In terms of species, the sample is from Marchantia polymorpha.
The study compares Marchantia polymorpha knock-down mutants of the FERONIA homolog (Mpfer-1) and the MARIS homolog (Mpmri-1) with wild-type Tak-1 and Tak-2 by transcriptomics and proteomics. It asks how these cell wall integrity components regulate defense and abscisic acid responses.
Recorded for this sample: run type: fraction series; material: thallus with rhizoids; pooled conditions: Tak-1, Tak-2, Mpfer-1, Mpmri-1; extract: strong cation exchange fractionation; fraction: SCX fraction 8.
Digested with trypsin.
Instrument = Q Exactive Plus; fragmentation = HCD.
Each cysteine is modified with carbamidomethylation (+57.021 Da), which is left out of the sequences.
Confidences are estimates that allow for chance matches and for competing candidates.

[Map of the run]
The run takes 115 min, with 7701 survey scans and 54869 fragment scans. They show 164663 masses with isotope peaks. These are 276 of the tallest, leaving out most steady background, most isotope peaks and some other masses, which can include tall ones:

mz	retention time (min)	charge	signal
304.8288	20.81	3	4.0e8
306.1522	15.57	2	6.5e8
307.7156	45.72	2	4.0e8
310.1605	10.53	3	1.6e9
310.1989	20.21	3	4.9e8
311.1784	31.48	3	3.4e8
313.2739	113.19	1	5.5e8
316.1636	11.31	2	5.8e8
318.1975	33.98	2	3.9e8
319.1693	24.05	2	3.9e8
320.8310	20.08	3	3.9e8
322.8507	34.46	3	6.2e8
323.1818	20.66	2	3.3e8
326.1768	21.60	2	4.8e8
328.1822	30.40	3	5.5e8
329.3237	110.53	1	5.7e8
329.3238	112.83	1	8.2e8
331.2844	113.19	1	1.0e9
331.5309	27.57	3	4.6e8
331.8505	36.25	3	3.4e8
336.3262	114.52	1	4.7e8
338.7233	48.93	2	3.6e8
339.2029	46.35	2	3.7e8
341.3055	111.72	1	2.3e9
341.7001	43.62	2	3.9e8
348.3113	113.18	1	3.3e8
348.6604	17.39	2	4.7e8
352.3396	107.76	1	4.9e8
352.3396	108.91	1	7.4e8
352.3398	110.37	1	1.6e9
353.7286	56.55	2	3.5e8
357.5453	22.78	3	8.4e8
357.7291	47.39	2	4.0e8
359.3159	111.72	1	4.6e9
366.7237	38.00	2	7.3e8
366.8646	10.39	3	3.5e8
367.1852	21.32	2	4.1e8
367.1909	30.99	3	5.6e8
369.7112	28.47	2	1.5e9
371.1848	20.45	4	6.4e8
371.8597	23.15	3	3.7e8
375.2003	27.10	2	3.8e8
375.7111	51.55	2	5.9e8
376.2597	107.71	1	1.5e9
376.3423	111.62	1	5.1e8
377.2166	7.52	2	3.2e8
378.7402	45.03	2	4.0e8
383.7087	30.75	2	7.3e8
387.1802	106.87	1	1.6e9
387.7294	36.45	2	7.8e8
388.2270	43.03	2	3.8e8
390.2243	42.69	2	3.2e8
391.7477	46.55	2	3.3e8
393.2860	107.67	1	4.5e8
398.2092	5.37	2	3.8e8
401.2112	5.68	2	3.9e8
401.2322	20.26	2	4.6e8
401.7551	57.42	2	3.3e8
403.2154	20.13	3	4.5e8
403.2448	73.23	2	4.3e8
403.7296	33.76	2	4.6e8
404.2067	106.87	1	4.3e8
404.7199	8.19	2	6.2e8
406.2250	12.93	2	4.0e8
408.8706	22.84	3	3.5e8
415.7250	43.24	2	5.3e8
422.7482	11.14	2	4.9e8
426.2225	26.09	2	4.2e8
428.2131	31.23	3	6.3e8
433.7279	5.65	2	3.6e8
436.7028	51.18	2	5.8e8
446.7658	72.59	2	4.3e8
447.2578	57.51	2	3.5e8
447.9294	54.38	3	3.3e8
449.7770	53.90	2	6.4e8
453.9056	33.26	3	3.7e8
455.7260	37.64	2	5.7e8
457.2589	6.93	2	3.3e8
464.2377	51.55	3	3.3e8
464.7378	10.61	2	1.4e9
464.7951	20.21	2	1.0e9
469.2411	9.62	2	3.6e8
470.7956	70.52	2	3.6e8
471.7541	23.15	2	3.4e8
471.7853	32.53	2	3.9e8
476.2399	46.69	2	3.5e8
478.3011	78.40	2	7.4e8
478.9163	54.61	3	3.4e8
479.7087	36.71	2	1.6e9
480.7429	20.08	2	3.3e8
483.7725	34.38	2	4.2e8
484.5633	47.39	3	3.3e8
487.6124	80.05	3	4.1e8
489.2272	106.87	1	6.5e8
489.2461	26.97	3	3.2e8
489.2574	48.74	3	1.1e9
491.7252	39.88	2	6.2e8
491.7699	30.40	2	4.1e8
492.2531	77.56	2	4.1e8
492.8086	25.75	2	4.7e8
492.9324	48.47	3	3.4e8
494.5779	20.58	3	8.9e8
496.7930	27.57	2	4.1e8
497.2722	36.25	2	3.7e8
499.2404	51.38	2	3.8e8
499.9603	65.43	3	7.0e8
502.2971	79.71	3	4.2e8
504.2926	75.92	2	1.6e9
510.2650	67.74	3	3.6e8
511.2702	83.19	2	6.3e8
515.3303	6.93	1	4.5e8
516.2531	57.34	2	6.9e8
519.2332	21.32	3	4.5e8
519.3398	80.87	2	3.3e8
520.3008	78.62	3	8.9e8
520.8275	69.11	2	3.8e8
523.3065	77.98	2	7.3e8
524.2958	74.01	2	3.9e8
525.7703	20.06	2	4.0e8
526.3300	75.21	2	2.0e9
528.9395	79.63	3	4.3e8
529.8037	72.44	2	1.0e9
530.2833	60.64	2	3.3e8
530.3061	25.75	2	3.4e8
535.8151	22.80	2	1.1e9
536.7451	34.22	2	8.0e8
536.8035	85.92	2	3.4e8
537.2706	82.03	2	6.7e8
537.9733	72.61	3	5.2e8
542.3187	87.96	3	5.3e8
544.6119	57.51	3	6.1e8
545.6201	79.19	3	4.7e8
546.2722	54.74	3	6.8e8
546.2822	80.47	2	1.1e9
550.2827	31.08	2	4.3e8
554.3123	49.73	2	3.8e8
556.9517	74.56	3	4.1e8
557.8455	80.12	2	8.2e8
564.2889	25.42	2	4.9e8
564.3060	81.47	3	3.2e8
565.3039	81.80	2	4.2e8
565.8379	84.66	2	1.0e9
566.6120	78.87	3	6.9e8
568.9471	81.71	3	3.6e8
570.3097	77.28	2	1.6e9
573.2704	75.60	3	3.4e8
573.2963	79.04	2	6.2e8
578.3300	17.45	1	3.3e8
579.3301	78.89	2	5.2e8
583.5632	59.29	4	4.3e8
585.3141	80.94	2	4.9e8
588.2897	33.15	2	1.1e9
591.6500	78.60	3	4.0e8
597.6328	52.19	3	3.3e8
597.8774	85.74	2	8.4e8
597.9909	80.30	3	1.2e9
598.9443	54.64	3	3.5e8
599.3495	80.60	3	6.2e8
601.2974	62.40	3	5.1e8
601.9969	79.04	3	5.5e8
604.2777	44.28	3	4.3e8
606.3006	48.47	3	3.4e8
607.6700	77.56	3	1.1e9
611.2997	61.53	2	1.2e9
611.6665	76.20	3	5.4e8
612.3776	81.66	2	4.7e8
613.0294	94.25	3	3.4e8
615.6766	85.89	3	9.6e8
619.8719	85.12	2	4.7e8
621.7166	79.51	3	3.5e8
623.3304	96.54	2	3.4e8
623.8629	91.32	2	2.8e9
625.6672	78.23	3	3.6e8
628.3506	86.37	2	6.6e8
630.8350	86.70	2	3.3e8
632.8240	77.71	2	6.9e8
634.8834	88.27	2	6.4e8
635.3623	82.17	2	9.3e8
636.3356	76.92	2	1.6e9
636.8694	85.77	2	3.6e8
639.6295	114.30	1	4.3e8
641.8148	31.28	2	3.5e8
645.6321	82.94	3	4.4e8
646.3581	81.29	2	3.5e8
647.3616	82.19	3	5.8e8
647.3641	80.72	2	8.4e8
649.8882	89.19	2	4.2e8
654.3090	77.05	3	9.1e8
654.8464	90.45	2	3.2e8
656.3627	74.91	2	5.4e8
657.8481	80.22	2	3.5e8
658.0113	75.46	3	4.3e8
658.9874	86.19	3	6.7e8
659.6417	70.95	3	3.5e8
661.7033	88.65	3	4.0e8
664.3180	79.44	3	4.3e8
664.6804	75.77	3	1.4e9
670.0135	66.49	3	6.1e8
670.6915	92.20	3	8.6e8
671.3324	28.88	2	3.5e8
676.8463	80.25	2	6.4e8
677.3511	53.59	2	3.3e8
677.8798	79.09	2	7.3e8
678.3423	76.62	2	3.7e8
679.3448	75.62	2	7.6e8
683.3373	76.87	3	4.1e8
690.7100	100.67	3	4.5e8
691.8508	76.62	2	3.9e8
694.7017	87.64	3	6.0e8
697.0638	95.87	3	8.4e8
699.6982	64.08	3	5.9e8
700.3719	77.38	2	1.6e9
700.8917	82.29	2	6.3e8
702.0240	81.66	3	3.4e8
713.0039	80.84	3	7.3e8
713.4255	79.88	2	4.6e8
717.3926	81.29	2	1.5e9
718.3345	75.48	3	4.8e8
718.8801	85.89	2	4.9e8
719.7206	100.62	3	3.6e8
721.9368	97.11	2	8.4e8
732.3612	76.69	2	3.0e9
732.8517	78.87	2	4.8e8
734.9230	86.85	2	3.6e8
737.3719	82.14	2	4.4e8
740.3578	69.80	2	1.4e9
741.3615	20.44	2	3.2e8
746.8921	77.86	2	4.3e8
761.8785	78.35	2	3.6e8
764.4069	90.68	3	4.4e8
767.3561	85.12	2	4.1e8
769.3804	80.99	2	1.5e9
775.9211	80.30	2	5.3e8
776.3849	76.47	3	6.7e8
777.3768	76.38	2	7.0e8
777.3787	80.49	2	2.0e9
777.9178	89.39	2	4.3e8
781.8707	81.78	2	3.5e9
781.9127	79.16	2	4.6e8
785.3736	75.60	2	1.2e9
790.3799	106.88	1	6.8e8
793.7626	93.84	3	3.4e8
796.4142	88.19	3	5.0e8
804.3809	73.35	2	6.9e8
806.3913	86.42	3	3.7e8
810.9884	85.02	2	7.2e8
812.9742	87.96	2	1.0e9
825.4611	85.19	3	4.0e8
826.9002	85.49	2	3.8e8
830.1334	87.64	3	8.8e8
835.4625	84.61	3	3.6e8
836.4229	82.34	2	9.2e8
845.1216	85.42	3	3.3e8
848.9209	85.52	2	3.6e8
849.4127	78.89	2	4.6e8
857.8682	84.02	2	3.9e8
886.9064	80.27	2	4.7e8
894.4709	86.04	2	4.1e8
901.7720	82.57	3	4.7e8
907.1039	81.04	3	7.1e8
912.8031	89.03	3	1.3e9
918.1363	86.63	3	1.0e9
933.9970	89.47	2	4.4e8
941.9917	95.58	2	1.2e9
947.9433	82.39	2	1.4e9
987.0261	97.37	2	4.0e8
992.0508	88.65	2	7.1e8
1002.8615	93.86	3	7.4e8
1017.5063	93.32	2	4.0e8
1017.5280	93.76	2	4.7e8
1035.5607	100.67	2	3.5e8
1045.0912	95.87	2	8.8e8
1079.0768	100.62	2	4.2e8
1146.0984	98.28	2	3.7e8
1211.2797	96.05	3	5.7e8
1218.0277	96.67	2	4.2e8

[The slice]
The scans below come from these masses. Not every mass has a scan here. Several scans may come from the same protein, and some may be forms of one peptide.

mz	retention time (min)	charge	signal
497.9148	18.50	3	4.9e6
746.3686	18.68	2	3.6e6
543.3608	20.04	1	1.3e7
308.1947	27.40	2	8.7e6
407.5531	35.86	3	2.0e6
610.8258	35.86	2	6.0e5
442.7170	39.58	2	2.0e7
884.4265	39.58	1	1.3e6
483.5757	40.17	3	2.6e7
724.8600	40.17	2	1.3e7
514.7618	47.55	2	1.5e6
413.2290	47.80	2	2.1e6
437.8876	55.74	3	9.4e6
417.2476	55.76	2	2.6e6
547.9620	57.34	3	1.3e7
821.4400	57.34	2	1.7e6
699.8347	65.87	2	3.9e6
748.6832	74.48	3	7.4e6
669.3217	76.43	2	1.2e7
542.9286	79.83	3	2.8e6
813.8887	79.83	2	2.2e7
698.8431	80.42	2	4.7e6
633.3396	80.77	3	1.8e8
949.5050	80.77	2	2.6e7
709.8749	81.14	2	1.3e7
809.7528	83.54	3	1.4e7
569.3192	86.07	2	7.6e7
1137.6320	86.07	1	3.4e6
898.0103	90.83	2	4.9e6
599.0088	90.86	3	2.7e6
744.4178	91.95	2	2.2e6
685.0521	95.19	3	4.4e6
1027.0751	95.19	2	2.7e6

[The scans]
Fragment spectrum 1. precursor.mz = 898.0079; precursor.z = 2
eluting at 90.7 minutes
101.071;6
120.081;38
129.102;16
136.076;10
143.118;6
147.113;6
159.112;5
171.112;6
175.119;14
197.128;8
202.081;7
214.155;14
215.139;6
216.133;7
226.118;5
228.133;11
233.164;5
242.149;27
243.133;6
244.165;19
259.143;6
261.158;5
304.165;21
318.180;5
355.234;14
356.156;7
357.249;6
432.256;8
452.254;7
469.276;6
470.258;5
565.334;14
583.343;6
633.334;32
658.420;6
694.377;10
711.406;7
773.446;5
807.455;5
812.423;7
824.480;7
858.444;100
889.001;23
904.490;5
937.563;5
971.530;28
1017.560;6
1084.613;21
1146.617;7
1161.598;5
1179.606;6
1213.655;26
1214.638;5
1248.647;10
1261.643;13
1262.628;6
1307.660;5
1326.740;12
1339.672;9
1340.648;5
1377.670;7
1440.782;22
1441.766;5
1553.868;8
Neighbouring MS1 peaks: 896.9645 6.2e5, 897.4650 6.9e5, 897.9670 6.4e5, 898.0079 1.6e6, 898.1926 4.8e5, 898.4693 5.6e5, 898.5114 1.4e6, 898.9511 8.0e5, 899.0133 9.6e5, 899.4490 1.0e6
Peak identities: 175.119 = y1 +R, 633.334 = y5, 858.444 = y7 +PQ, 971.530 = y8 +L, 1084.613 = y9 +L, 1213.655 = y10 +E, 1326.740 = y11 +L, 1440.782 = y12 +N, 1553.868 = y13 +I, 242.149 = b2 +QL, 355.234 = b3 +I, 469.276 = b4 +N, 711.406 = b6 +LE, 824.480 = b7 +L, 937.563 = b8 +L, 259.143 = y2-NH3, 452.254 = b4-NH3, 565.334 = b5-NH3, 694.377 = b6-NH3, 807.455 = b7-NH3, 101.071 = a1, 214.155 = a2, 889.001 = prec-H2O^2+, 215.139 = LE-CO internal, 226.118 = PQ internal, 228.133 = IN internal, 243.133 = LE internal, 470.258 = INLE internal, 136.076 = Y immonium
Call: QLINLELLPQPPYTR [99%]
Likely interfering peptide: GVFLESGSAEEFALLPK/2 at m/z 897.47, with 147.113 = y1, 244.165 = y2, 304.165 = b3, 357.249 = y3, 1017.560 = y9, 1248.647 = y12

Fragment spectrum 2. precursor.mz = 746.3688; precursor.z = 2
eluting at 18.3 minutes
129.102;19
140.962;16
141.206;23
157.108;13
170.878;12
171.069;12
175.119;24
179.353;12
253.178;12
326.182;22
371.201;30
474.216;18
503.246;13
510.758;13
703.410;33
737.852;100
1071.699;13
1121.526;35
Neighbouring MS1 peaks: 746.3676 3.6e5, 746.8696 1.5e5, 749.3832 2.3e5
Peak identities: 175.119 = y1 +R, 1121.526 = y10, 371.201 = b3 +RVD, 157.108 = y1-H2O, 326.182 = y3-NH3, 474.216 = b8-NH3^2+, 737.852 = prec-NH3^2+
Call: RVDSSYQQGQPAR [60%]; or something else [40%]

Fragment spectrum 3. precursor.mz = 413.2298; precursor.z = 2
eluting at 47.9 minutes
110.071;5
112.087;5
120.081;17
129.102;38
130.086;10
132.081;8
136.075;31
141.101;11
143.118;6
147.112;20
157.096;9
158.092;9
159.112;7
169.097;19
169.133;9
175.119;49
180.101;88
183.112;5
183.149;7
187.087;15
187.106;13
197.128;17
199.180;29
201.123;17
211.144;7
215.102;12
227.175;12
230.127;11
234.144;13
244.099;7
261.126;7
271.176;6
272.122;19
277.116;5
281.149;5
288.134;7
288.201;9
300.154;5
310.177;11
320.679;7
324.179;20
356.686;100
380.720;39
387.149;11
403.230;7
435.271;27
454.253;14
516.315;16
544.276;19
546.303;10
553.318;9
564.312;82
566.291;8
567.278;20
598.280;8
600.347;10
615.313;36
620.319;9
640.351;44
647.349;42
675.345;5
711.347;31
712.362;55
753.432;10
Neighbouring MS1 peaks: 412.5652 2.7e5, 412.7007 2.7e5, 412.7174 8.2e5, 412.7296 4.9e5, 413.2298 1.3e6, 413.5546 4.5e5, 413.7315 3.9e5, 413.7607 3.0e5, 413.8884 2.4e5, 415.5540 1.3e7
Peak identities: 147.112 = y1 +K, 310.177 = y2 +Y, 544.276 = y4 +SF, 615.313 = y5 +A, 712.362 = y6 +P, 356.686 = y6^2+, 211.144 = b2 +LP, 129.102 = y1-H2O, 130.086 = y1-NH3, 598.280 = y5-NH3, 183.149 = a2, 120.081 = F immonium, 136.075 = Y immonium
Call: LPASFYK [85%]; or something else [15%]
Likely interfering peptide: VDGVDISVAHAR/3 at m/z 413.55, with 175.119 = y1, 215.102 = b2, 272.122 = b3, 454.253 = y4, 553.318 = y5, 640.351 = y6, 753.432 = y7

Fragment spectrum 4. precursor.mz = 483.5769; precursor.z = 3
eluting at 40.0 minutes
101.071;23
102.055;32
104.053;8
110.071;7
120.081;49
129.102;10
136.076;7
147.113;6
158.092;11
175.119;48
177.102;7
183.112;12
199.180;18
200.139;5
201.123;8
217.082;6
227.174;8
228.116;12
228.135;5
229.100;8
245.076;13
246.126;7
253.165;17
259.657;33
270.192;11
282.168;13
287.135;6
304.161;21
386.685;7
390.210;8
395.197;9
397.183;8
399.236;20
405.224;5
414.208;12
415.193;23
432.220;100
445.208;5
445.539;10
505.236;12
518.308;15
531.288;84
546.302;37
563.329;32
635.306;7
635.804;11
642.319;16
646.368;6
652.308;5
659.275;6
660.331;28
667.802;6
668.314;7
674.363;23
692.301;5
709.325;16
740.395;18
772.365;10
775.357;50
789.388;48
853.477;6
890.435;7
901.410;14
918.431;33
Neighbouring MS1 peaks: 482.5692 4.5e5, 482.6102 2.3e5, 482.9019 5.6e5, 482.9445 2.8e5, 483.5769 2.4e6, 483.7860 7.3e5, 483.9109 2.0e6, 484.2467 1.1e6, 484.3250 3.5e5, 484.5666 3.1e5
Peak identities: 175.119 = y1 +R, 304.161 = y2 +E, 432.220 = y3 +Q, 531.288 = y4 +V, 660.331 = y5 +E, 775.357 = y6 +D, 668.314 = y10^2+, 270.192 = b2 +IR, 399.236 = b3 +E, 546.302 = b4 +F, 674.363 = b5 +Q, 789.388 = b6 +D, 395.197 = b6^2+, 918.431 = b7 +E, 158.092 = y1-NH3, 287.135 = y2-NH3, 414.208 = y3-H2O, 415.193 = y3-NH3, 642.319 = y5-H2O, 253.165 = b2-NH3, 772.365 = b6-NH3, 386.685 = b6-NH3^2+, 901.410 = b7-NH3, 518.308 = a4, 646.368 = a5, 890.435 = a7, 200.139 = VQ-CO internal, 217.082 = DE-CO internal, 228.135 = VQ internal, 245.076 = DE internal, 101.071 = Q immonium, 102.055 = E immonium, 120.081 = F immonium
Call: IREFQDEVQER [99%]

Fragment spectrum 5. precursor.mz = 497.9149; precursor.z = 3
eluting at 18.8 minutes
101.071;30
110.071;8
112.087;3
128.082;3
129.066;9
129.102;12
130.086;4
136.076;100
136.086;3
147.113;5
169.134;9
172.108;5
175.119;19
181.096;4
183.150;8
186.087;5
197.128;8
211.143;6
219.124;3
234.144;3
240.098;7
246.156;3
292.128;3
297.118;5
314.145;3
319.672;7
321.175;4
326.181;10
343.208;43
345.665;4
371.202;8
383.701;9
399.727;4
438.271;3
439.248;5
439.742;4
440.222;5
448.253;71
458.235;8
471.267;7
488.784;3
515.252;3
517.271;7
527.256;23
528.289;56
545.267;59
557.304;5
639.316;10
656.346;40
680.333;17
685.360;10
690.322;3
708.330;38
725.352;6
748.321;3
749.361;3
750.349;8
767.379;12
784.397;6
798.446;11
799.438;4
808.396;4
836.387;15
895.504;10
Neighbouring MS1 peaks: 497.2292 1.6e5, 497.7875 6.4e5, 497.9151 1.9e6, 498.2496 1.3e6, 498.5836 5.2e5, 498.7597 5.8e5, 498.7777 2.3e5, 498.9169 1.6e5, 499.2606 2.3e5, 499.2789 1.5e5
Peak identities: 175.119 = y1 +R, 246.156 = y2 +A, 343.208 = y3 +P, 172.108 = y3^2+, 471.267 = y4 +Q, 528.289 = y5 +G, 656.346 = y6 +Q, 784.397 = y7 +Q, 371.202 = b3 +RVD, 458.235 = b4 +S, 545.267 = b5 +S, 708.330 = b6 +Y, 836.387 = b7 +Q, 326.181 = y3-NH3, 639.316 = y6-NH3, 767.379 = y7-NH3, 440.222 = b4-H2O, 527.256 = b5-H2O, 690.322 = b6-H2O, 345.665 = b6-H2O^2+, 517.271 = a5, 680.333 = a6, 808.396 = a7, 186.087 = QG internal, 292.128 = YQ internal, 314.145 = QQG internal, 101.071 = Q immonium, 112.087 = R-NH3 immonium, 136.076 = Y immonium
Call: RVDSSYQQGQPAR [99%]

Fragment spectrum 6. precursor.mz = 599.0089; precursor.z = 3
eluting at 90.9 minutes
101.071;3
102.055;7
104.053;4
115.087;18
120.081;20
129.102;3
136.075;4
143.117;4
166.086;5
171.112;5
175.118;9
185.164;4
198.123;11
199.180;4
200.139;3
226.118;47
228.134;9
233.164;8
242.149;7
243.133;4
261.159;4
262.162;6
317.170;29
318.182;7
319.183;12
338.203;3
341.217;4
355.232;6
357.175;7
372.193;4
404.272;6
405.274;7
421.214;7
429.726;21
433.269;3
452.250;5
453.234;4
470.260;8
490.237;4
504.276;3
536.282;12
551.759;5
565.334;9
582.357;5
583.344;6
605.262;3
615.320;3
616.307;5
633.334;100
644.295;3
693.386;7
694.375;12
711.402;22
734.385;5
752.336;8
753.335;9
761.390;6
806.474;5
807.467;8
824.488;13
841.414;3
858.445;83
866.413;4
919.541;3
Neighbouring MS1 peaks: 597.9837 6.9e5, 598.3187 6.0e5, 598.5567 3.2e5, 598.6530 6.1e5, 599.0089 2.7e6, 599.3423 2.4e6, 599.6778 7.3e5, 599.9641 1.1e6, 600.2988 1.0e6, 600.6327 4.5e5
Same neutral mass as scan 1, at another charge and at about the same time. The peaks in common include that scan's b2, b3, b6, b7, y1, y5 and y7.
Peak identities: 175.118 = y1 +R, 536.282 = y4 +PYT, 633.334 = y5 +P, 317.170 = y5^2+, 761.390 = y6 +Q, 858.445 = y7 +P, 429.726 = y7^2+, 242.149 = b2 +QL, 355.232 = b3 +I, 582.357 = b5 +NL, 711.402 = b6 +E, 824.488 = b7 +L, 421.214 = y3-H2O, 615.320 = y5-H2O, 616.307 = y5-NH3, 372.193 = y6-H2O^2+, 841.414 = y7-NH3, 338.203 = b3-NH3, 452.250 = b4-NH3, 565.334 = b5-NH3, 693.386 = b6-H2O, 694.375 = b6-NH3, 806.474 = b7-H2O, 101.071 = a1, 198.123 = PQ-CO internal, 200.139 = IN-CO internal, 226.118 = PQ internal, 228.134 = IN internal, 243.133 = LE internal, 341.217 = LIN internal, 357.175 = NLE internal, 470.260 = INLE internal, 102.055 = E immonium, 136.075 = Y immonium
Call: QLINLELLPQPPYTR [99%]

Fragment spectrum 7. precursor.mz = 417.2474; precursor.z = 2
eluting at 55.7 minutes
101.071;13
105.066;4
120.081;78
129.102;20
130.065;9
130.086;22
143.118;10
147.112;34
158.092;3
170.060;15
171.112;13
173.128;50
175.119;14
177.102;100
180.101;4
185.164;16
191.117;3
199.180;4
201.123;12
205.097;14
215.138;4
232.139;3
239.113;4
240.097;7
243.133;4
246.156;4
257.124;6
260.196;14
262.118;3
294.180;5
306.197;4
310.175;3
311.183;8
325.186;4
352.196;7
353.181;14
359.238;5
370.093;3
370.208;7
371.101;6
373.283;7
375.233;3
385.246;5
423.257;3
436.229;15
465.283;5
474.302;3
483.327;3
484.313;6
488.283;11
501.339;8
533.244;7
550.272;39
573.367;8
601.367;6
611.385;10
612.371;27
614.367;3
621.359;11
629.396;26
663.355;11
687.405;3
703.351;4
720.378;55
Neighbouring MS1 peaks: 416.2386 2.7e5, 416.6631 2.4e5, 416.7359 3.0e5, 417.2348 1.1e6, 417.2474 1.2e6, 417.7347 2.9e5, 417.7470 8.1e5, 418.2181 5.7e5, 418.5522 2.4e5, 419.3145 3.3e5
Peak identities: 147.112 = y1 +K, 260.196 = y2 +I, 373.283 = y3 +L, 501.339 = y4 +Q, 629.396 = y5 +Q, 205.097 = b2 +GF, 129.102 = y1-H2O, 130.086 = y1-NH3, 483.327 = y4-H2O, 484.313 = y4-NH3, 612.371 = y5-NH3, 177.102 = a2, 257.124 = QQ internal, 370.208 = QQL internal, 101.071 = Q immonium, 120.081 = F immonium
Call: GFQQLIK [99%]

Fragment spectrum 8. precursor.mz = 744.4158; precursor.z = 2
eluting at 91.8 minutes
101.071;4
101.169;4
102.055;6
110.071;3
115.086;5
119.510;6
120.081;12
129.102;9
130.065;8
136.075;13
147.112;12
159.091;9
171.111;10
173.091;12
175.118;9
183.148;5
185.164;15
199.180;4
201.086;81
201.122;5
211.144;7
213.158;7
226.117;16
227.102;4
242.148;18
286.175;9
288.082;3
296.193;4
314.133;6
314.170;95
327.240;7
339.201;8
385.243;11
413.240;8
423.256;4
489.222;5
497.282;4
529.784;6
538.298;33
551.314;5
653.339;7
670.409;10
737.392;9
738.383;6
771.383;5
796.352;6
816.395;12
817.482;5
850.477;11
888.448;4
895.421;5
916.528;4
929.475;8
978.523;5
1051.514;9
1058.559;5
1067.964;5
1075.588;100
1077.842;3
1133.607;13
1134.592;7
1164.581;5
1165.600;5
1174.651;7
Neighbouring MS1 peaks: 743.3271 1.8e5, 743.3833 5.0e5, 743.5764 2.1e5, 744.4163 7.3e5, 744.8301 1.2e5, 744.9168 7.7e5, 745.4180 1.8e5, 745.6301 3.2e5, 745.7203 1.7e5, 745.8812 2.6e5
Peak identities: 147.112 = y1 +K, 423.256 = y3 +YI, 551.314 = y4 +Q, 737.392 = y5 +W, 850.477 = y6 +L, 978.523 = y7 +Q, 1075.588 = y8 +P, 538.298 = y8^2+, 1174.651 = y9 +V, 201.086 = b2 +AE, 314.170 = b3 +L, 413.240 = b4 +V, 129.102 = y1-H2O, 1058.559 = y8-NH3, 529.784 = y8-NH3^2+, 173.091 = a2, 286.175 = a3, 385.243 = a4, 185.164 = LV-CO internal, 213.158 = LV internal, 226.117 = PQ internal, 242.148 = QL internal, 339.201 = PQL internal, 653.339 = PQLWQ internal, 816.395 = PQLWQY internal, 101.071 = Q immonium, 102.055 = E immonium, 136.075 = Y immonium, 159.091 = W immonium
Call: AELVPQLWQYIK [99%]

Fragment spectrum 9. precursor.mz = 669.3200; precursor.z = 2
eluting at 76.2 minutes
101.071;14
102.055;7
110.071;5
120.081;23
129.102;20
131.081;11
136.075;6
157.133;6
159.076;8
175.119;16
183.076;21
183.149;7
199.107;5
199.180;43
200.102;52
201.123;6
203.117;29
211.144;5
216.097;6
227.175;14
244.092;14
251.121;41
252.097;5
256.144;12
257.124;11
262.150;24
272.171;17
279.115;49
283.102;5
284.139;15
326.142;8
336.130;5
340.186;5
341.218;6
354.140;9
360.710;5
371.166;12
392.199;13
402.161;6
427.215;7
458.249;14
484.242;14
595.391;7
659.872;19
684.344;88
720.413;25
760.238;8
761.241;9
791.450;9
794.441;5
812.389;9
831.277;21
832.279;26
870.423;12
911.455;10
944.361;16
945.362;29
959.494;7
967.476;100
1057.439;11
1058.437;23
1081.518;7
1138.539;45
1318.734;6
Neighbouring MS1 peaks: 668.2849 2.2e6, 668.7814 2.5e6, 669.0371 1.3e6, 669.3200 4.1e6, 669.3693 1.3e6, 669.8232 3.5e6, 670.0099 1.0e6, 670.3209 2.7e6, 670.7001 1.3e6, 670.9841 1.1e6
Peak identities: 175.119 = y1 +R, 272.171 = y2 +P, 458.249 = y3 +W, 684.344 = y5 +PE, 870.423 = y6 +W, 967.476 = y7 +P, 484.242 = y7^2+, 1081.518 = y8 +N, 1138.539 = y9 +G, 200.102 = b2 +AQ, 257.124 = b3 +G, 371.166 = b4 +N, 183.076 = b2-NH3, 354.140 = b4-NH3, 101.071 = Q immonium, 102.055 = E immonium
Call: AQGNPWPEWPR [99%]

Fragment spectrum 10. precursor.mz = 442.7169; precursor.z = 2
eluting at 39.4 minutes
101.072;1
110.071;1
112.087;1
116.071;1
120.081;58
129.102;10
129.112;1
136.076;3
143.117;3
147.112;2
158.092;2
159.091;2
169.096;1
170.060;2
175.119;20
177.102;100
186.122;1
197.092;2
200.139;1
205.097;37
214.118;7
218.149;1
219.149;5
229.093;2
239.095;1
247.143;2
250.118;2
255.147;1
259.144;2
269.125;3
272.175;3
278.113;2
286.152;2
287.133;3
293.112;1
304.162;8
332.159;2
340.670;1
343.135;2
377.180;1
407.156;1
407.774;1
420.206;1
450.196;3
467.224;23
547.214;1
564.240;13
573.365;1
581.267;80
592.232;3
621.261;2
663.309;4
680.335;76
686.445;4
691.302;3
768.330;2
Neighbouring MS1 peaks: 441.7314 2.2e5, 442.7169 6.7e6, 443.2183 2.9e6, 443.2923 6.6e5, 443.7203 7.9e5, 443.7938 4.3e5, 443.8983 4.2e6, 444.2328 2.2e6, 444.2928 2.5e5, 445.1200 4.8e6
Peak identities: 175.119 = y1 +R, 467.224 = y3 +YE, 680.335 = y5 +VN, 340.670 = y5^2+, 205.097 = b2 +GF, 304.162 = b3 +V, 581.267 = b5 +NY, 158.092 = y1-NH3, 287.133 = y2-NH3, 450.196 = y3-NH3, 663.309 = y5-NH3, 332.159 = y5-NH3^2+, 286.152 = b3-H2O, 564.240 = b5-NH3, 177.102 = a2, 186.122 = VN-CO internal, 214.118 = VN internal, 219.149 = FV-CO internal, 247.143 = FV internal, 250.118 = NY-CO internal, 278.113 = NY internal, 293.112 = YE internal, 377.180 = VNY internal, 407.156 = NYE internal, 112.087 = R-NH3 immonium, 120.081 = F immonium, 129.112 = R immonium, 136.076 = Y immonium
Call: GFVNYER [99%]

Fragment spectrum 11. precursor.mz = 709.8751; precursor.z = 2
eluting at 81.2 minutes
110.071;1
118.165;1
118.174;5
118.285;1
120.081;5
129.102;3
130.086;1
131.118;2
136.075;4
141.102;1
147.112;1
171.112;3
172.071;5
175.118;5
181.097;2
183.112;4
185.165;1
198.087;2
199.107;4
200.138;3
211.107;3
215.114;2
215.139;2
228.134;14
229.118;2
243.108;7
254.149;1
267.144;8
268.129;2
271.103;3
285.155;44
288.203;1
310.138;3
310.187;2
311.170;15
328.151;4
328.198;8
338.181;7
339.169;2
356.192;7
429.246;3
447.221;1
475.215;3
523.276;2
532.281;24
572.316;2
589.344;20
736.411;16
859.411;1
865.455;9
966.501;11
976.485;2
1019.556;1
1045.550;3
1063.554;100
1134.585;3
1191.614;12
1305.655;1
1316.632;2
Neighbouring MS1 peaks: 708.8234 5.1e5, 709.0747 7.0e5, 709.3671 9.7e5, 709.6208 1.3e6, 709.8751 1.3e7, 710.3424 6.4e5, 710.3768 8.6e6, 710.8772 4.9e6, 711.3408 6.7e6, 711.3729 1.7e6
Peak identities: 175.118 = y1 +R, 288.203 = y2 +I, 589.344 = y5 +PGF, 736.411 = y6 +F, 865.455 = y7 +E, 966.501 = y8 +T, 1063.554 = y9 +P, 532.281 = y9^2+, 1134.585 = y10 +A, 1191.614 = y11 +G, 1305.655 = y12 +N, 228.134 = b2 +LN, 285.155 = b3 +G, 356.192 = b4 +A, 572.316 = y5-NH3, 1045.550 = y9-H2O, 523.276 = y9-H2O^2+, 211.107 = b2-NH3, 267.144 = b3-H2O, 268.129 = b3-NH3, 338.181 = b4-H2O, 339.169 = b4-NH3, 200.138 = a2, 328.198 = a4, 171.112 = PT-CO internal, 172.071 = NG internal, 181.097 = PT-H2O internal, 199.107 = PT internal, 243.108 = NGA internal, 310.138 = PTE-H2O internal, 328.151 = PTE internal, 475.215 = PTEF internal, 120.081 = F immonium
Call: LNGAPTEFPGFIR [99%]

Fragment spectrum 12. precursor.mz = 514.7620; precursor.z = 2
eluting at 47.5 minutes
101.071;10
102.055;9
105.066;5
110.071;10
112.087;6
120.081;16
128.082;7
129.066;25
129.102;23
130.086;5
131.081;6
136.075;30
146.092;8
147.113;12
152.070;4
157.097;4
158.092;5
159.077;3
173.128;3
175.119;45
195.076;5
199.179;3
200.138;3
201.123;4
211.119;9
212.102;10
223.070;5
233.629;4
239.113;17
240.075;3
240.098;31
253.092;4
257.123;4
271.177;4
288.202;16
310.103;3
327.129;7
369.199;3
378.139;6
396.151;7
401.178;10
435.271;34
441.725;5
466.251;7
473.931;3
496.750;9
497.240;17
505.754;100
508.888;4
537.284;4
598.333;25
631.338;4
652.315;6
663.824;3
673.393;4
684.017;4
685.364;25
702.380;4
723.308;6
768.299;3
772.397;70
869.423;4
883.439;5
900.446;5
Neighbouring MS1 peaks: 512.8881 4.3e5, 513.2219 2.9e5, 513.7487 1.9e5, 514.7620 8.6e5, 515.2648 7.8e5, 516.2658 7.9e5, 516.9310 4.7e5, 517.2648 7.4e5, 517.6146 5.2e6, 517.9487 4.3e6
Peak identities: 175.119 = y1 +R, 288.202 = y2 +L, 435.271 = y3 +F, 598.333 = y4 +Y, 685.364 = y5 +S, 772.397 = y6 +S, 257.123 = b2 +QQ, 158.092 = y1-NH3, 271.177 = y2-NH3, 441.725 = y7-H2O^2+, 239.113 = b2-H2O, 240.098 = b2-NH3, 327.129 = b3-NH3, 723.308 = b6-H2O, 101.071 = a1, 505.754 = prec-H2O^2+, 112.087 = R-NH3 immonium, 120.081 = F immonium, 136.075 = Y immonium
Call: QQSSYFLR [99%]

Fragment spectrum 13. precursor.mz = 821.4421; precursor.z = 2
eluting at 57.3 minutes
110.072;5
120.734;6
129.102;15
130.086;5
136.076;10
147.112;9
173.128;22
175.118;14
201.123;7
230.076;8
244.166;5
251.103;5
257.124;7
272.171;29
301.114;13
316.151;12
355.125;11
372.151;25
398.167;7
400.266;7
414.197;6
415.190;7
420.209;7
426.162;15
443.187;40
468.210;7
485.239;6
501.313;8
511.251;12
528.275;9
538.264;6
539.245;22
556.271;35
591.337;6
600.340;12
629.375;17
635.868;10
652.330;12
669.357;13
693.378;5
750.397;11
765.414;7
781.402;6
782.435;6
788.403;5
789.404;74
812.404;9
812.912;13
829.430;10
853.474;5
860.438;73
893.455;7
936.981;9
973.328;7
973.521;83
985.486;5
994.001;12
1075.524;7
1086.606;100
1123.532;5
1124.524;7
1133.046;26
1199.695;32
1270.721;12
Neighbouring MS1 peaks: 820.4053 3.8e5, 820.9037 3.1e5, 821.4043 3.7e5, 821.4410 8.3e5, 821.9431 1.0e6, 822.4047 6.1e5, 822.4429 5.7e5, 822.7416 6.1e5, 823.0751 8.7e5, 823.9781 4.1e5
Peak identities: 175.118 = y1 +R, 272.171 = y2 +P, 400.266 = y3 +K, 501.313 = y4 +T, 629.375 = y6 +GA, 789.404 = y7 +C, 860.438 = y8 +A, 973.521 = y9 +L, 1086.606 = y10 +I, 1199.695 = y11 +I, 1270.721 = y12 +A, 635.868 = y12^2+, 693.378 = y13^2+ +D, 750.397 = y14^2+ +N, 257.124 = b3 +AAN, 372.151 = b4 +D, 443.187 = b5 +A, 556.271 = b6 +I, 669.357 = b7 +I, 782.435 = b8 +L, 853.474 = b9 +A, 355.125 = b4-NH3, 426.162 = b5-NH3, 538.264 = b6-H2O, 539.245 = b6-NH3, 652.330 = b7-NH3, 765.414 = b8-NH3, 415.190 = a5, 528.275 = a6, 230.076 = ND internal, 301.114 = AND internal, 414.197 = NDAI internal
Call: AANDAIILACGATKPR [99%]

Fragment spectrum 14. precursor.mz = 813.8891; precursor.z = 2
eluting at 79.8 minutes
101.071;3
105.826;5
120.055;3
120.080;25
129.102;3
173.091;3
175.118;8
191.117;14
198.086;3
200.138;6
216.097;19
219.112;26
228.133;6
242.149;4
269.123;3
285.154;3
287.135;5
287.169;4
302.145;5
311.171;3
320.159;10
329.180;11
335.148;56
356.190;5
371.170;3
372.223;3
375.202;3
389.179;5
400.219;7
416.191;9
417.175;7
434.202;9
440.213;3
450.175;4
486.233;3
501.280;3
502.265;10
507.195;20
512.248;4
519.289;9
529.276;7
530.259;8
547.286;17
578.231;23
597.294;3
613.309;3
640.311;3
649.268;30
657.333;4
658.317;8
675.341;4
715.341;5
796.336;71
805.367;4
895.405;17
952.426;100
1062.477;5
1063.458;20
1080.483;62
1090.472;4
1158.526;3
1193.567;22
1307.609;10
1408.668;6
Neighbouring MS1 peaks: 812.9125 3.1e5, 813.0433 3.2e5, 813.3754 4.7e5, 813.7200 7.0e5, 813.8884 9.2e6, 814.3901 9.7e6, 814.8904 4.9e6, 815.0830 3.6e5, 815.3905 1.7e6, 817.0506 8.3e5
Peak identities: 175.118 = y1 +R, 335.148 = y2 +C, 450.175 = y3 +D, 507.195 = y4 +G, 578.231 = y5 +A, 649.268 = y6 +A, 796.336 = y7 +F, 895.405 = y8 +V, 952.426 = y9 +G, 1080.483 = y10 +Q, 1193.567 = y11 +L, 1307.609 = y12 +N, 1408.668 = y13 +T, 219.112 = b2 +FA, 320.159 = b3 +T, 434.202 = b4 +N, 547.286 = b5 +L, 675.341 = b6 +Q, 1062.477 = y10-H2O, 1063.458 = y10-NH3, 302.145 = b3-H2O, 416.191 = b4-H2O, 417.175 = b4-NH3, 529.276 = b5-H2O, 530.259 = b5-NH3, 657.333 = b6-H2O, 658.317 = b6-NH3, 715.341 = b7-NH3, 191.117 = a2, 519.289 = a5, 805.367 = prec-NH3^2+, 173.091 = AT internal, 198.086 = TN-H2O internal, 200.138 = NL-CO internal, 216.097 = TN internal, 228.133 = NL internal, 242.149 = LQ internal, 269.123 = ATN-H2O internal, 285.154 = QGV internal, 287.135 = ATN internal, 311.171 = TNL-H2O internal, 329.180 = TNL internal, 356.190 = NLQ internal, 375.202 = GVFA internal, 400.219 = ATNL internal, 101.071 = Q immonium, 120.080 = F immonium
Call: FATNLQGVFAAGDCR [99%]

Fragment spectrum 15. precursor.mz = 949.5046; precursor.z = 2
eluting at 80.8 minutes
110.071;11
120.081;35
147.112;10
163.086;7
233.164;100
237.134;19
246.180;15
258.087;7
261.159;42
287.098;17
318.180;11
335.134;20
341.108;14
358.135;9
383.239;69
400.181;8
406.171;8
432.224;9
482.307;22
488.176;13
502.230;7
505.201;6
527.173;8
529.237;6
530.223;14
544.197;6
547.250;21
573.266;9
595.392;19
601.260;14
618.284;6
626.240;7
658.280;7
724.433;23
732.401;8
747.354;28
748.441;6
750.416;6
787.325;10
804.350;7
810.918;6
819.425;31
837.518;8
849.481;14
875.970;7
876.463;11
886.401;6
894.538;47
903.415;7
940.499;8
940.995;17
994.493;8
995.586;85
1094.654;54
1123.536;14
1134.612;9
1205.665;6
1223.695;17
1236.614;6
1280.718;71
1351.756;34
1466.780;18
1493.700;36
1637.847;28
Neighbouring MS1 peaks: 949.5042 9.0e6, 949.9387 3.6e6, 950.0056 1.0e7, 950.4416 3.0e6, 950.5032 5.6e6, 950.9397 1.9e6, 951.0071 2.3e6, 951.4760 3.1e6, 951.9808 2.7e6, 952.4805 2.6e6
Peak identities: 147.112 = y1 +K, 246.180 = y2 +V, 383.239 = y3 +H, 482.307 = y4 +V, 595.392 = y5 +L, 724.433 = y6 +E, 837.518 = y7 +L, 894.538 = y8 +G, 995.586 = y9 +T, 1094.654 = y10 +V, 1223.695 = y11 +E, 1280.718 = y12 +G, 1351.756 = y13 +A, 1466.780 = y14 +D, 1637.847 = y16 +GN, 819.425 = y16^2+, 875.970 = y17^2+ +I, 261.159 = b2 +FI, 318.180 = b3 +G, 432.224 = b4 +N, 547.250 = b5 +D, 618.284 = b6 +A, 804.350 = b8 +GE, 903.415 = b9 +V, 810.918 = y16-NH3^2+, 529.237 = b5-H2O, 530.223 = b5-NH3, 601.260 = b6-NH3, 658.280 = b7-NH3, 787.325 = b8-NH3, 233.164 = a2, 940.499 = prec-H2O^2+, 940.995 = prec-NH3^2+, 237.134 = VH internal, 287.098 = GND internal, 358.135 = GNDA internal, 400.181 = IGND internal, 110.071 = H immonium, 120.081 = F immonium, 876.463 = y17^2+ 13C
Call: FIGNDAGEVTGLELVHVK [99%]

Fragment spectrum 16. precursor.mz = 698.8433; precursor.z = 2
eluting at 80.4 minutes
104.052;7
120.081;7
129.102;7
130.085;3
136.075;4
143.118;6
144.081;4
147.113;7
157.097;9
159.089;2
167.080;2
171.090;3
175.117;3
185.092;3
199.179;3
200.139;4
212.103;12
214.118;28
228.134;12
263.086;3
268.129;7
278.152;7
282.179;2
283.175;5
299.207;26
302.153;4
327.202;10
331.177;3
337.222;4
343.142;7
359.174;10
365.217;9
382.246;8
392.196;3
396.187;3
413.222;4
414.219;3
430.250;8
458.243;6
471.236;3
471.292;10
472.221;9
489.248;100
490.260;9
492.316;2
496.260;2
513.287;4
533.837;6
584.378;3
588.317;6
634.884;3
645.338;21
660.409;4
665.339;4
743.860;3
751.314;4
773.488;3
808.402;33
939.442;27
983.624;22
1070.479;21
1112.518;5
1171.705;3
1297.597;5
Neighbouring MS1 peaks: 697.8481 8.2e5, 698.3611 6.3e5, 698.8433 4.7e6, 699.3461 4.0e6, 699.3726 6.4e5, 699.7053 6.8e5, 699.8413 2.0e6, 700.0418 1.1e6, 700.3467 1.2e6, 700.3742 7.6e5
Peak identities: 147.113 = y1 +K, 278.152 = y2 +M, 392.196 = y3 +N, 489.248 = y4 +P, 588.317 = y5 +V, 645.338 = y6 +G, 808.402 = y7 +Y, 939.442 = y8 +M, 1070.479 = y9 +M, 1297.597 = y12 +GGL, 157.097 = b2 +VG, 214.118 = b3 +G, 327.202 = b4 +L, 458.243 = b5 +M, 130.085 = y1-NH3, 471.236 = y4-H2O, 472.221 = y4-NH3, 396.187 = y7-NH3^2+, 129.102 = a2, 299.207 = a4, 430.250 = a5, 212.103 = PN internal, 228.134 = GGL internal, 263.086 = MM internal, 302.153 = GLM internal, 343.142 = PNM internal, 359.174 = GGLM internal, 104.052 = M immonium, 136.075 = Y immonium
Call: VGGLMMYGVPNMK [99%]

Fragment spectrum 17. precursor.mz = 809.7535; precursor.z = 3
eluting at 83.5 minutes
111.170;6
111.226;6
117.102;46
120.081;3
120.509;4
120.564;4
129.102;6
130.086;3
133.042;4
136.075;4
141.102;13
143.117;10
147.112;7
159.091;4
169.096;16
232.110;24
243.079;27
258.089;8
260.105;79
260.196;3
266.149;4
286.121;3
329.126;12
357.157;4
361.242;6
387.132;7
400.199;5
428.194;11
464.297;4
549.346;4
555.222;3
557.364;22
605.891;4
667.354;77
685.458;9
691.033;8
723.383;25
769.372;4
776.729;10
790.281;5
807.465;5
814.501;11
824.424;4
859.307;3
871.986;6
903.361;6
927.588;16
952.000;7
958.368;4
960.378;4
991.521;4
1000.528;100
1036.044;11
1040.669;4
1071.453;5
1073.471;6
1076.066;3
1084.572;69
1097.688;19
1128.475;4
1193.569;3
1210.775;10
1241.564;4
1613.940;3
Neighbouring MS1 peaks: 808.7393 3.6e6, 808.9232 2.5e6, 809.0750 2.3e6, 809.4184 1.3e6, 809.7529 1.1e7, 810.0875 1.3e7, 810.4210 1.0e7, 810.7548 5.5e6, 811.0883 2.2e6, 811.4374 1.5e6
Peak identities: 147.112 = y1 +K, 260.196 = y2 +I, 361.242 = y3 +T, 557.364 = y5 +PV, 685.458 = y6 +K, 814.501 = y7 +E, 927.588 = y8 +I, 464.297 = y8^2+, 1040.669 = y9 +I, 1097.688 = y10 +G, 549.346 = y10^2+, 1210.775 = y11 +L, 605.891 = y11^2+, 807.465 = y15^2+, 871.986 = y16^2+ +E, 952.000 = y17^2+ +C, 1000.528 = y18^2+ +P, 1036.044 = y19^2+ +A, 691.033 = y19^3+, 1084.572 = y20^2+ +P, 723.383 = y20^3+, 776.729 = y21^3+ +C, 260.105 = b2 +VC, 357.157 = b3 +P, 428.194 = b4 +A, 958.368 = b9, 129.102 = y1-H2O, 130.086 = y1-NH3, 991.521 = y18-H2O^2+, 1076.066 = y20-NH3^2+, 232.110 = a2, 400.199 = a4, 141.102 = PA-CO internal, 169.096 = PA internal, 258.089 = CP internal, 266.149 = PAP internal, 329.126 = CPA internal, 387.132 = PCE internal, 555.222 = PAPCE internal, 133.042 = C(cam) immonium
Call: VCPAPCEGSCVLGIIEKPVTIK [99%]

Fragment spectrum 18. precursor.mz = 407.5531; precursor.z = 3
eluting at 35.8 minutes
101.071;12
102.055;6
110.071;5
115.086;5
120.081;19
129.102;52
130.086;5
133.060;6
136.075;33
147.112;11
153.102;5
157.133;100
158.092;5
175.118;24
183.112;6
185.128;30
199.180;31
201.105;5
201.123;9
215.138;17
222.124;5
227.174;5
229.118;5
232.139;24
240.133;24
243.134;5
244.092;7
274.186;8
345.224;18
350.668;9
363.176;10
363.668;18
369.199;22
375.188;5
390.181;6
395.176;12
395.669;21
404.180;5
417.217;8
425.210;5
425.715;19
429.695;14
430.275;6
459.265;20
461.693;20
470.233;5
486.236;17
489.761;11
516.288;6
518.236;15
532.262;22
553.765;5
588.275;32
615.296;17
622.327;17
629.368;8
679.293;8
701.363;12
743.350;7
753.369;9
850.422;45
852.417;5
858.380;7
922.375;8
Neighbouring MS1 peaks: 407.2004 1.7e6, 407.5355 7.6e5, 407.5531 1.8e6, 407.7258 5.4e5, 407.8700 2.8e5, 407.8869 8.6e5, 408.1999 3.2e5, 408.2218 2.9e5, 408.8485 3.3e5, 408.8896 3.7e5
Peak identities: 175.118 = y1 +R, 274.186 = y2 +V, 345.224 = y3 +A, 459.265 = y4 +N, 622.327 = y5 +Y, 753.369 = y6 +M, 850.422 = y7 +P, 425.715 = y7^2+, 489.761 = y8^2+ +K, 243.134 = b2 +LE, 158.092 = y1-NH3, 215.138 = a2, 486.236 = EKPM internal, 102.055 = E immonium, 136.075 = Y immonium
Call: LEKPMYNAVR [99%]

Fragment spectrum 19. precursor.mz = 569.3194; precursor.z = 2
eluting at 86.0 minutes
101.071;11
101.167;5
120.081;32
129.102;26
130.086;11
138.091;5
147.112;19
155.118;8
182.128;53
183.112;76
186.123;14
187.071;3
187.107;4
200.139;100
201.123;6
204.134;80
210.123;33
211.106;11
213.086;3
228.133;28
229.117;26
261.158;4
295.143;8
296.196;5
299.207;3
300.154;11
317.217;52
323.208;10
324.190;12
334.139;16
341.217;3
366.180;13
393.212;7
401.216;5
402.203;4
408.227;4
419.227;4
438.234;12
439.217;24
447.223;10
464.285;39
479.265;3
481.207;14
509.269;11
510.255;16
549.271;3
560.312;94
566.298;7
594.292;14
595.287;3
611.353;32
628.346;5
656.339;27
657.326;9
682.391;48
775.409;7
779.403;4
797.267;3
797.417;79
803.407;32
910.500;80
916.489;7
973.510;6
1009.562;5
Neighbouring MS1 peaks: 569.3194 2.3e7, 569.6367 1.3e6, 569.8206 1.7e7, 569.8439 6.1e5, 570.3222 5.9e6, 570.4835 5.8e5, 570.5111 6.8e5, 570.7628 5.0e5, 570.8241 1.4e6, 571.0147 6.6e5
Peak identities: 147.112 = y1 +K, 204.134 = y2 +G, 317.217 = y3 +L, 464.285 = y4 +F, 611.353 = y5 +F, 682.391 = y6 +A, 797.417 = y7 +D, 910.500 = y8 +L, 1009.562 = y9 +V, 228.133 = b2 +QV, 341.217 = b3 +L, 129.102 = y1-H2O, 130.086 = y1-NH3, 186.123 = y2-H2O, 187.107 = y2-NH3, 299.207 = y3-H2O, 779.403 = y7-H2O, 210.123 = b2-H2O, 211.106 = b2-NH3, 323.208 = b3-H2O, 324.190 = b3-NH3, 438.234 = b4-H2O, 439.217 = b4-NH3, 509.269 = b5-H2O, 510.255 = b5-NH3, 656.339 = b6-H2O, 657.326 = b6-NH3, 803.407 = b7-H2O, 916.489 = b8-H2O, 973.510 = b9-H2O, 101.071 = a1, 200.139 = a2, 560.312 = prec-H2O^2+, 187.071 = DA internal, 201.123 = LD-CO internal, 229.117 = LD internal, 261.158 = FL internal, 295.143 = FF internal, 300.154 = LDA internal, 334.139 = DAF internal, 366.180 = AFF internal, 408.227 = FFL internal, 447.223 = LDAF internal, 479.265 = AFFL internal, 481.207 = DAFF internal, 120.081 = F immonium
Call: QVLDAFFLGK [99%]

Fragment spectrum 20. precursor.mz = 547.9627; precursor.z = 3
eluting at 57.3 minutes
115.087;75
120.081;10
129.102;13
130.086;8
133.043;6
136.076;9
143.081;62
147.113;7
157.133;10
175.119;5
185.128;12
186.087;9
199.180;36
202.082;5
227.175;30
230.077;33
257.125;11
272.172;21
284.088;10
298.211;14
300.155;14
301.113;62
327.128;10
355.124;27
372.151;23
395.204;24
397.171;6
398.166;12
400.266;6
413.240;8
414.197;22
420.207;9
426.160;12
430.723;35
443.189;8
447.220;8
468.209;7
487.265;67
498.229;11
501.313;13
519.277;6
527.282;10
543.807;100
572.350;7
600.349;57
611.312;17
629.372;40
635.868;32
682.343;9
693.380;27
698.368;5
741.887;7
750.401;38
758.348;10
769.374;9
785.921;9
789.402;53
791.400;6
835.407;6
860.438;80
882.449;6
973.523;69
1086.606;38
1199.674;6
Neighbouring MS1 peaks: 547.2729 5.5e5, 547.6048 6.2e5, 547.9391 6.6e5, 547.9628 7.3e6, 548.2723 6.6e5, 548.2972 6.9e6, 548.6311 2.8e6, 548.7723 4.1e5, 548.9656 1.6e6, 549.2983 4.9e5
Same neutral mass as scan 13, in a different charge state and at about the same time. The peaks in common include scan 13's y6, y7, y8, y9, y10, y12^2+, y13^2+ and y14^2+.
Peak identities: 175.119 = y1 +R, 272.172 = y2 +P, 400.266 = y3 +K, 501.313 = y4 +T, 572.350 = y5 +A, 629.372 = y6 +G, 789.402 = y7 +C, 395.204 = y7^2+, 860.438 = y8 +A, 430.723 = y8^2+, 973.523 = y9 +L, 487.265 = y9^2+, 1086.606 = y10 +I, 543.807 = y10^2+, 600.349 = y11^2+ +I, 635.868 = y12^2+ +A, 693.380 = y13^2+ +D, 750.401 = y14^2+ +N, 785.921 = y15^2+ +A, 143.081 = b2 +AA, 257.125 = b3 +N, 372.151 = b4 +D, 443.189 = b5 +A, 741.887 = y14-NH3^2+, 355.124 = b4-NH3, 426.160 = b5-NH3, 115.087 = a2, 157.133 = AI-CO internal, 185.128 = AI internal, 186.087 = AN internal, 199.180 = II-CO internal, 202.082 = ND-CO internal, 227.175 = II internal, 230.077 = ND internal, 298.211 = AII internal, 300.155 = DAI internal, 301.113 = AND internal, 413.240 = DAII internal, 414.197 = NDAI internal, 133.043 = C(cam) immonium
Call: AANDAIILACGATKPR [99%]
Likely interfering peptide: RPEDLM[Oxidation]LSYVSGEK/3 at m/z 547.27, with 147.113 = y1, 420.207 = y4, 498.229 = b4, 519.277 = y5, 611.312 = b5, 682.343 = y6, 758.348 = b6, 769.374 = y7, 882.449 = y8

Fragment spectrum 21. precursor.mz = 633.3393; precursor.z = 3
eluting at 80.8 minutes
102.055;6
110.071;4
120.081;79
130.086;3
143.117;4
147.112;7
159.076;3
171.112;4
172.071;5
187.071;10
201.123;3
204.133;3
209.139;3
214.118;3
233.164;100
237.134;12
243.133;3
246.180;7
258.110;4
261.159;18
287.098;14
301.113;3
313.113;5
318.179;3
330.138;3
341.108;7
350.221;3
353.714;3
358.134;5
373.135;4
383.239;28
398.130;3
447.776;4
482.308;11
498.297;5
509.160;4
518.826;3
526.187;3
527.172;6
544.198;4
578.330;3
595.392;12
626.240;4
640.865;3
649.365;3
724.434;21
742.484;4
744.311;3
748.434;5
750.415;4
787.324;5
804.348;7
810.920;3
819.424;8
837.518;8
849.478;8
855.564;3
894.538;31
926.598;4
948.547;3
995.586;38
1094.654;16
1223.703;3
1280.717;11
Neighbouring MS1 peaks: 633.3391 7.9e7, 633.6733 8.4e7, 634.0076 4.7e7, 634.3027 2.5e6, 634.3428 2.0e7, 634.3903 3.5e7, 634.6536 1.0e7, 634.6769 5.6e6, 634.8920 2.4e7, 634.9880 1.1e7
The same neutral mass as scan 15, at another charge and at about the same time. Recurring here: that scan's y6, y7, y8, y9, y10, y11, y12 and y16^2+.
Peak identities: 147.112 = y1 +K, 246.180 = y2 +V, 383.239 = y3 +H, 482.308 = y4 +V, 595.392 = y5 +L, 724.434 = y6 +E, 837.518 = y7 +L, 894.538 = y8 +G, 447.776 = y8^2+, 995.586 = y9 +T, 498.297 = y9^2+, 1094.654 = y10 +V, 1223.703 = y11 +E, 1280.717 = y12 +G, 640.865 = y12^2+, 819.424 = y16^2+, 261.159 = b2 +FI, 318.179 = b3 +G, 804.348 = b8, 130.086 = y1-NH3, 353.714 = y6-H2O^2+, 810.920 = y16-NH3^2+, 787.324 = b8-NH3, 233.164 = a2, 143.117 = IG-CO internal, 159.076 = TG internal, 171.112 = IG internal, 172.071 = GN internal, 187.071 = DA internal, 201.123 = VT internal, 209.139 = VH-CO internal, 237.134 = VH internal, 243.133 = LE internal, 258.110 = AGE internal, 287.098 = GND internal, 301.113 = NDA internal, 350.221 = LVH internal, 358.134 = GNDA internal, 373.135 = DAGE internal, 102.055 = E immonium, 110.071 = H immonium, 120.081 = F immonium
Call: FIGNDAGEVTGLELVHVK [99%]

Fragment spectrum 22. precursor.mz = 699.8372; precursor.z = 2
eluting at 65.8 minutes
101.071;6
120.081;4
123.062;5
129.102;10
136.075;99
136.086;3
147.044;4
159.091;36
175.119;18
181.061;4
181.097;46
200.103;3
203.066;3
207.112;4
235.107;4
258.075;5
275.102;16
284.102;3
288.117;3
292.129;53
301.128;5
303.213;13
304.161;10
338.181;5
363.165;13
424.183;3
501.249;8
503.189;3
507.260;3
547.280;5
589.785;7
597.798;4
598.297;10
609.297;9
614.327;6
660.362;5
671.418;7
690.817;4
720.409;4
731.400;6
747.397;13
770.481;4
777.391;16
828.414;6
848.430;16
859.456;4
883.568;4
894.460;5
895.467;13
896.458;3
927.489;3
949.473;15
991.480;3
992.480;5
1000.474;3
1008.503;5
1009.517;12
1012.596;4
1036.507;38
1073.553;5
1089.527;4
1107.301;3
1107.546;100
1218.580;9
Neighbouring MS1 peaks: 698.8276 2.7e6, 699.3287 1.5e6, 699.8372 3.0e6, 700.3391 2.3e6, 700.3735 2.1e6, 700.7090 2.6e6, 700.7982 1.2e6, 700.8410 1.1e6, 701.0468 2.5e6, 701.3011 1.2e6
Peak identities: 175.119 = y1 +R, 338.181 = y2 +Y, 501.249 = y3 +Y, 614.327 = y4 +L, 777.391 = y5 +Y, 848.430 = y6 +A, 949.473 = y7 +T, 1036.507 = y8 +S, 1107.546 = y9 +A, 292.129 = b2 +YQ, 363.165 = b3 +A, 1089.527 = y9-H2O, 1218.580 = y10-NH3, 609.297 = y10-H2O^2+, 275.102 = b2-NH3, 200.103 = QA internal, 207.112 = AY-CO internal, 235.107 = AY internal, 101.071 = Q immonium, 136.075 = Y immonium
Call: YQASTAYLYYR [99%]
Likely interfering peptide: KATNDNLAVVDVQALKDER/3 at m/z 700.37, with 304.161 = y2, 547.280 = y4, 660.362 = y5, 731.400 = y6, 828.414 = b8, 859.456 = y7, 927.489 = b9, 1073.553 = y9

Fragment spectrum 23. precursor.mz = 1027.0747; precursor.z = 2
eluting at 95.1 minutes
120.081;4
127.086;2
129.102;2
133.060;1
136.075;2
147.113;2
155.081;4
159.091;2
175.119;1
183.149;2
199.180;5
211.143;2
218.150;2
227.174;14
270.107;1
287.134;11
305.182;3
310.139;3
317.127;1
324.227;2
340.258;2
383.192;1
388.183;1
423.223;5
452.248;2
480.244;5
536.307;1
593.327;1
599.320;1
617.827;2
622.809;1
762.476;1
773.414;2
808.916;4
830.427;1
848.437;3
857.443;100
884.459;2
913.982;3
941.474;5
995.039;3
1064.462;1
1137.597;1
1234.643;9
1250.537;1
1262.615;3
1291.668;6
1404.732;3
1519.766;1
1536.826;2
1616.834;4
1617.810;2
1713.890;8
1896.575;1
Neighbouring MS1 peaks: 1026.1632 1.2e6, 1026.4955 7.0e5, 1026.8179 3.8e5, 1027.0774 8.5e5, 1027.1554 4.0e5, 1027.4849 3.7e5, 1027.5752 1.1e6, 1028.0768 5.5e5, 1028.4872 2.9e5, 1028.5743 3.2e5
Peak identities: 147.113 = y1 +K, 218.150 = y2 +A, 305.182 = y3 +S, 452.248 = y4 +F, 599.320 = y5 +F, 884.459 = y8 +PST, 941.474 = y9 +G, 1137.597 = y11 +PV, 1234.643 = y12 +P, 617.827 = y12^2+, 1291.668 = y13 +G, 1404.732 = y14 +L, 1519.766 = y15 +D, 1616.834 = y16 +P, 808.916 = y16^2+, 1713.890 = y17 +P, 857.443 = y17^2+, 913.982 = y18^2+ +I, 227.174 = b2 +II, 340.258 = b3 +I, 762.476 = b7, 129.102 = y1-H2O, 848.437 = y17-H2O^2+, 199.180 = a2, 127.086 = GP-CO internal, 155.081 = GP internal, 183.149 = IP-CO internal, 211.143 = IP internal, 310.139 = PPD internal, 324.227 = IIP internal, 383.192 = PDLG internal, 423.223 = IPPD internal, 480.244 = PPDLG internal, 120.081 = F immonium
Call: IIIPPDLGPPVGPSTFFSAK [99%]

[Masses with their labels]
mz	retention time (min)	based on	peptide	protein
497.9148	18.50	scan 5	RVDSSYQQGQPAR	peptidylprolyl isomerase (A0A176W7Y0)
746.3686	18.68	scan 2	RVDSSYQQGQPAR (uncertain)	peptidylprolyl isomerase (A0A176W7Y0), if the peptide is right
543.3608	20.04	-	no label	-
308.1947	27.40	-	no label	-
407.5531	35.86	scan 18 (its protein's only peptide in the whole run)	LEKPMYNAVR	Methionine aminopeptidase 2 (A0A176VMW3) (rests on one peptide)
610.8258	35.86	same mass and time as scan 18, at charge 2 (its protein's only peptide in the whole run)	LEKPMYNAVR	Methionine aminopeptidase 2 (A0A176VMW3) (rests on one peptide)
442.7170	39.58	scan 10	GFVNYER	glutamate synthase (NADH) (A0AAF6AU64)
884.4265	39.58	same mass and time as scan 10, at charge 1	GFVNYER	glutamate synthase (NADH) (A0AAF6AU64)
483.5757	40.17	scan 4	IREFQDEVQER	Uncharacterized protein (A0A176VVP5)
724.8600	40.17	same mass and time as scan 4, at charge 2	IREFQDEVQER	Uncharacterized protein (A0A176VVP5)
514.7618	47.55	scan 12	QQSSYFLR	HECT-type E3 ubiquitin transferase (A0A176VT18)
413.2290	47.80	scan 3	LPASFYK	HECT-type E3 ubiquitin transferase (A0A176VT18)
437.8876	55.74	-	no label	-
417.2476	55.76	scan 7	GFQQLIK	HECT-type E3 ubiquitin transferase (A0A176VT18)
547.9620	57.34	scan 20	AANDAIILACGATKPR	glutamate synthase (NADH) (A0AAF6AU64)
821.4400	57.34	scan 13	AANDAIILACGATKPR	glutamate synthase (NADH) (A0AAF6AU64)
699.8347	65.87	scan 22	YQASTAYLYYR	Late embryogenesis abundant protein LEA-2 subgroup domain-containing protein (A0A176VVC3)
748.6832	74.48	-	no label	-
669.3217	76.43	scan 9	AQGNPWPEWPR	glutamate synthase (NADH) (A0AAF6AU64)
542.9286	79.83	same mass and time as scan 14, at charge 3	FATNLQGVFAAGDCR	glutamate synthase (NADH) (A0AAF6AU64)
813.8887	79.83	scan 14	FATNLQGVFAAGDCR	glutamate synthase (NADH) (A0AAF6AU64)
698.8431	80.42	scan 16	VGGLMMYGVPNMK	glutamate synthase (NADH) (A0AAF6AU64)
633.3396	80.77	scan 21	FIGNDAGEVTGLELVHVK	glutamate synthase (NADH) (A0AAF6AU64)
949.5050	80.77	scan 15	FIGNDAGEVTGLELVHVK	glutamate synthase (NADH) (A0AAF6AU64)
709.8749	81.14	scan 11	LNGAPTEFPGFIR	peptidylprolyl isomerase (A0A176W7Y0)
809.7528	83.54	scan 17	VCPAPCEGSCVLGIIEKPVTIK	glutamate synthase (NADH) (A0AAF6AU64)
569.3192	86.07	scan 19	QVLDAFFLGK	Uncharacterized protein (A0A176VVP5)
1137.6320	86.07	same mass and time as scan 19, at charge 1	QVLDAFFLGK	Uncharacterized protein (A0A176VVP5)
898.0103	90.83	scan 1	QLINLELLPQPPYTR	glutamate synthase (NADH) (A0AAF6AU64)
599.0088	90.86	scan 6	QLINLELLPQPPYTR	glutamate synthase (NADH) (A0AAF6AU64)
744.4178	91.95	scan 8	AELVPQLWQYIK	HECT-type E3 ubiquitin transferase (A0A176VT18)
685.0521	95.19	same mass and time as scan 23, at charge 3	IIIPPDLGPPVGPSTFFSAK	peptidylprolyl isomerase (A0A176W7Y0)
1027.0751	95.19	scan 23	IIIPPDLGPPVGPSTFFSAK	peptidylprolyl isomerase (A0A176W7Y0)

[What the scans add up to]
- Scans 1, 6, 9, 10, 13, 14, 15, 16, 17, 20 and 21: 8 peptides of glutamate synthase (NADH) (Mp_1g25420, A0AAF6AU64). These scans cover residues 1747-1753, 1841-1862, 1923-1935, 1975-1990, 2057-2082, 2111-2128 and 2188-2202 of its 2331 residues.
- Scans 3, 7, 8 and 12: 4 peptides of HECT-type E3 ubiquitin transferase (AXG93_4625s1040, A0A176VT18). These scans cover residues 362-368, 463-474 and 882-896 of its 1037 residues.
- Scans 4 and 19: 2 peptides of Uncharacterized protein (AXG93_2931s1200, A0A176VVP5). These scans cover residues 54-63 and 95-105 of its 173 residues.
- Scans 5, 11 and 23: 3 peptides of peptidylprolyl isomerase (AXG93_3678s1060, A0A176W7Y0). These scans cover residues 130-142, 194-206 and 233-252 of its 281 residues. Scan 2 may belong here too.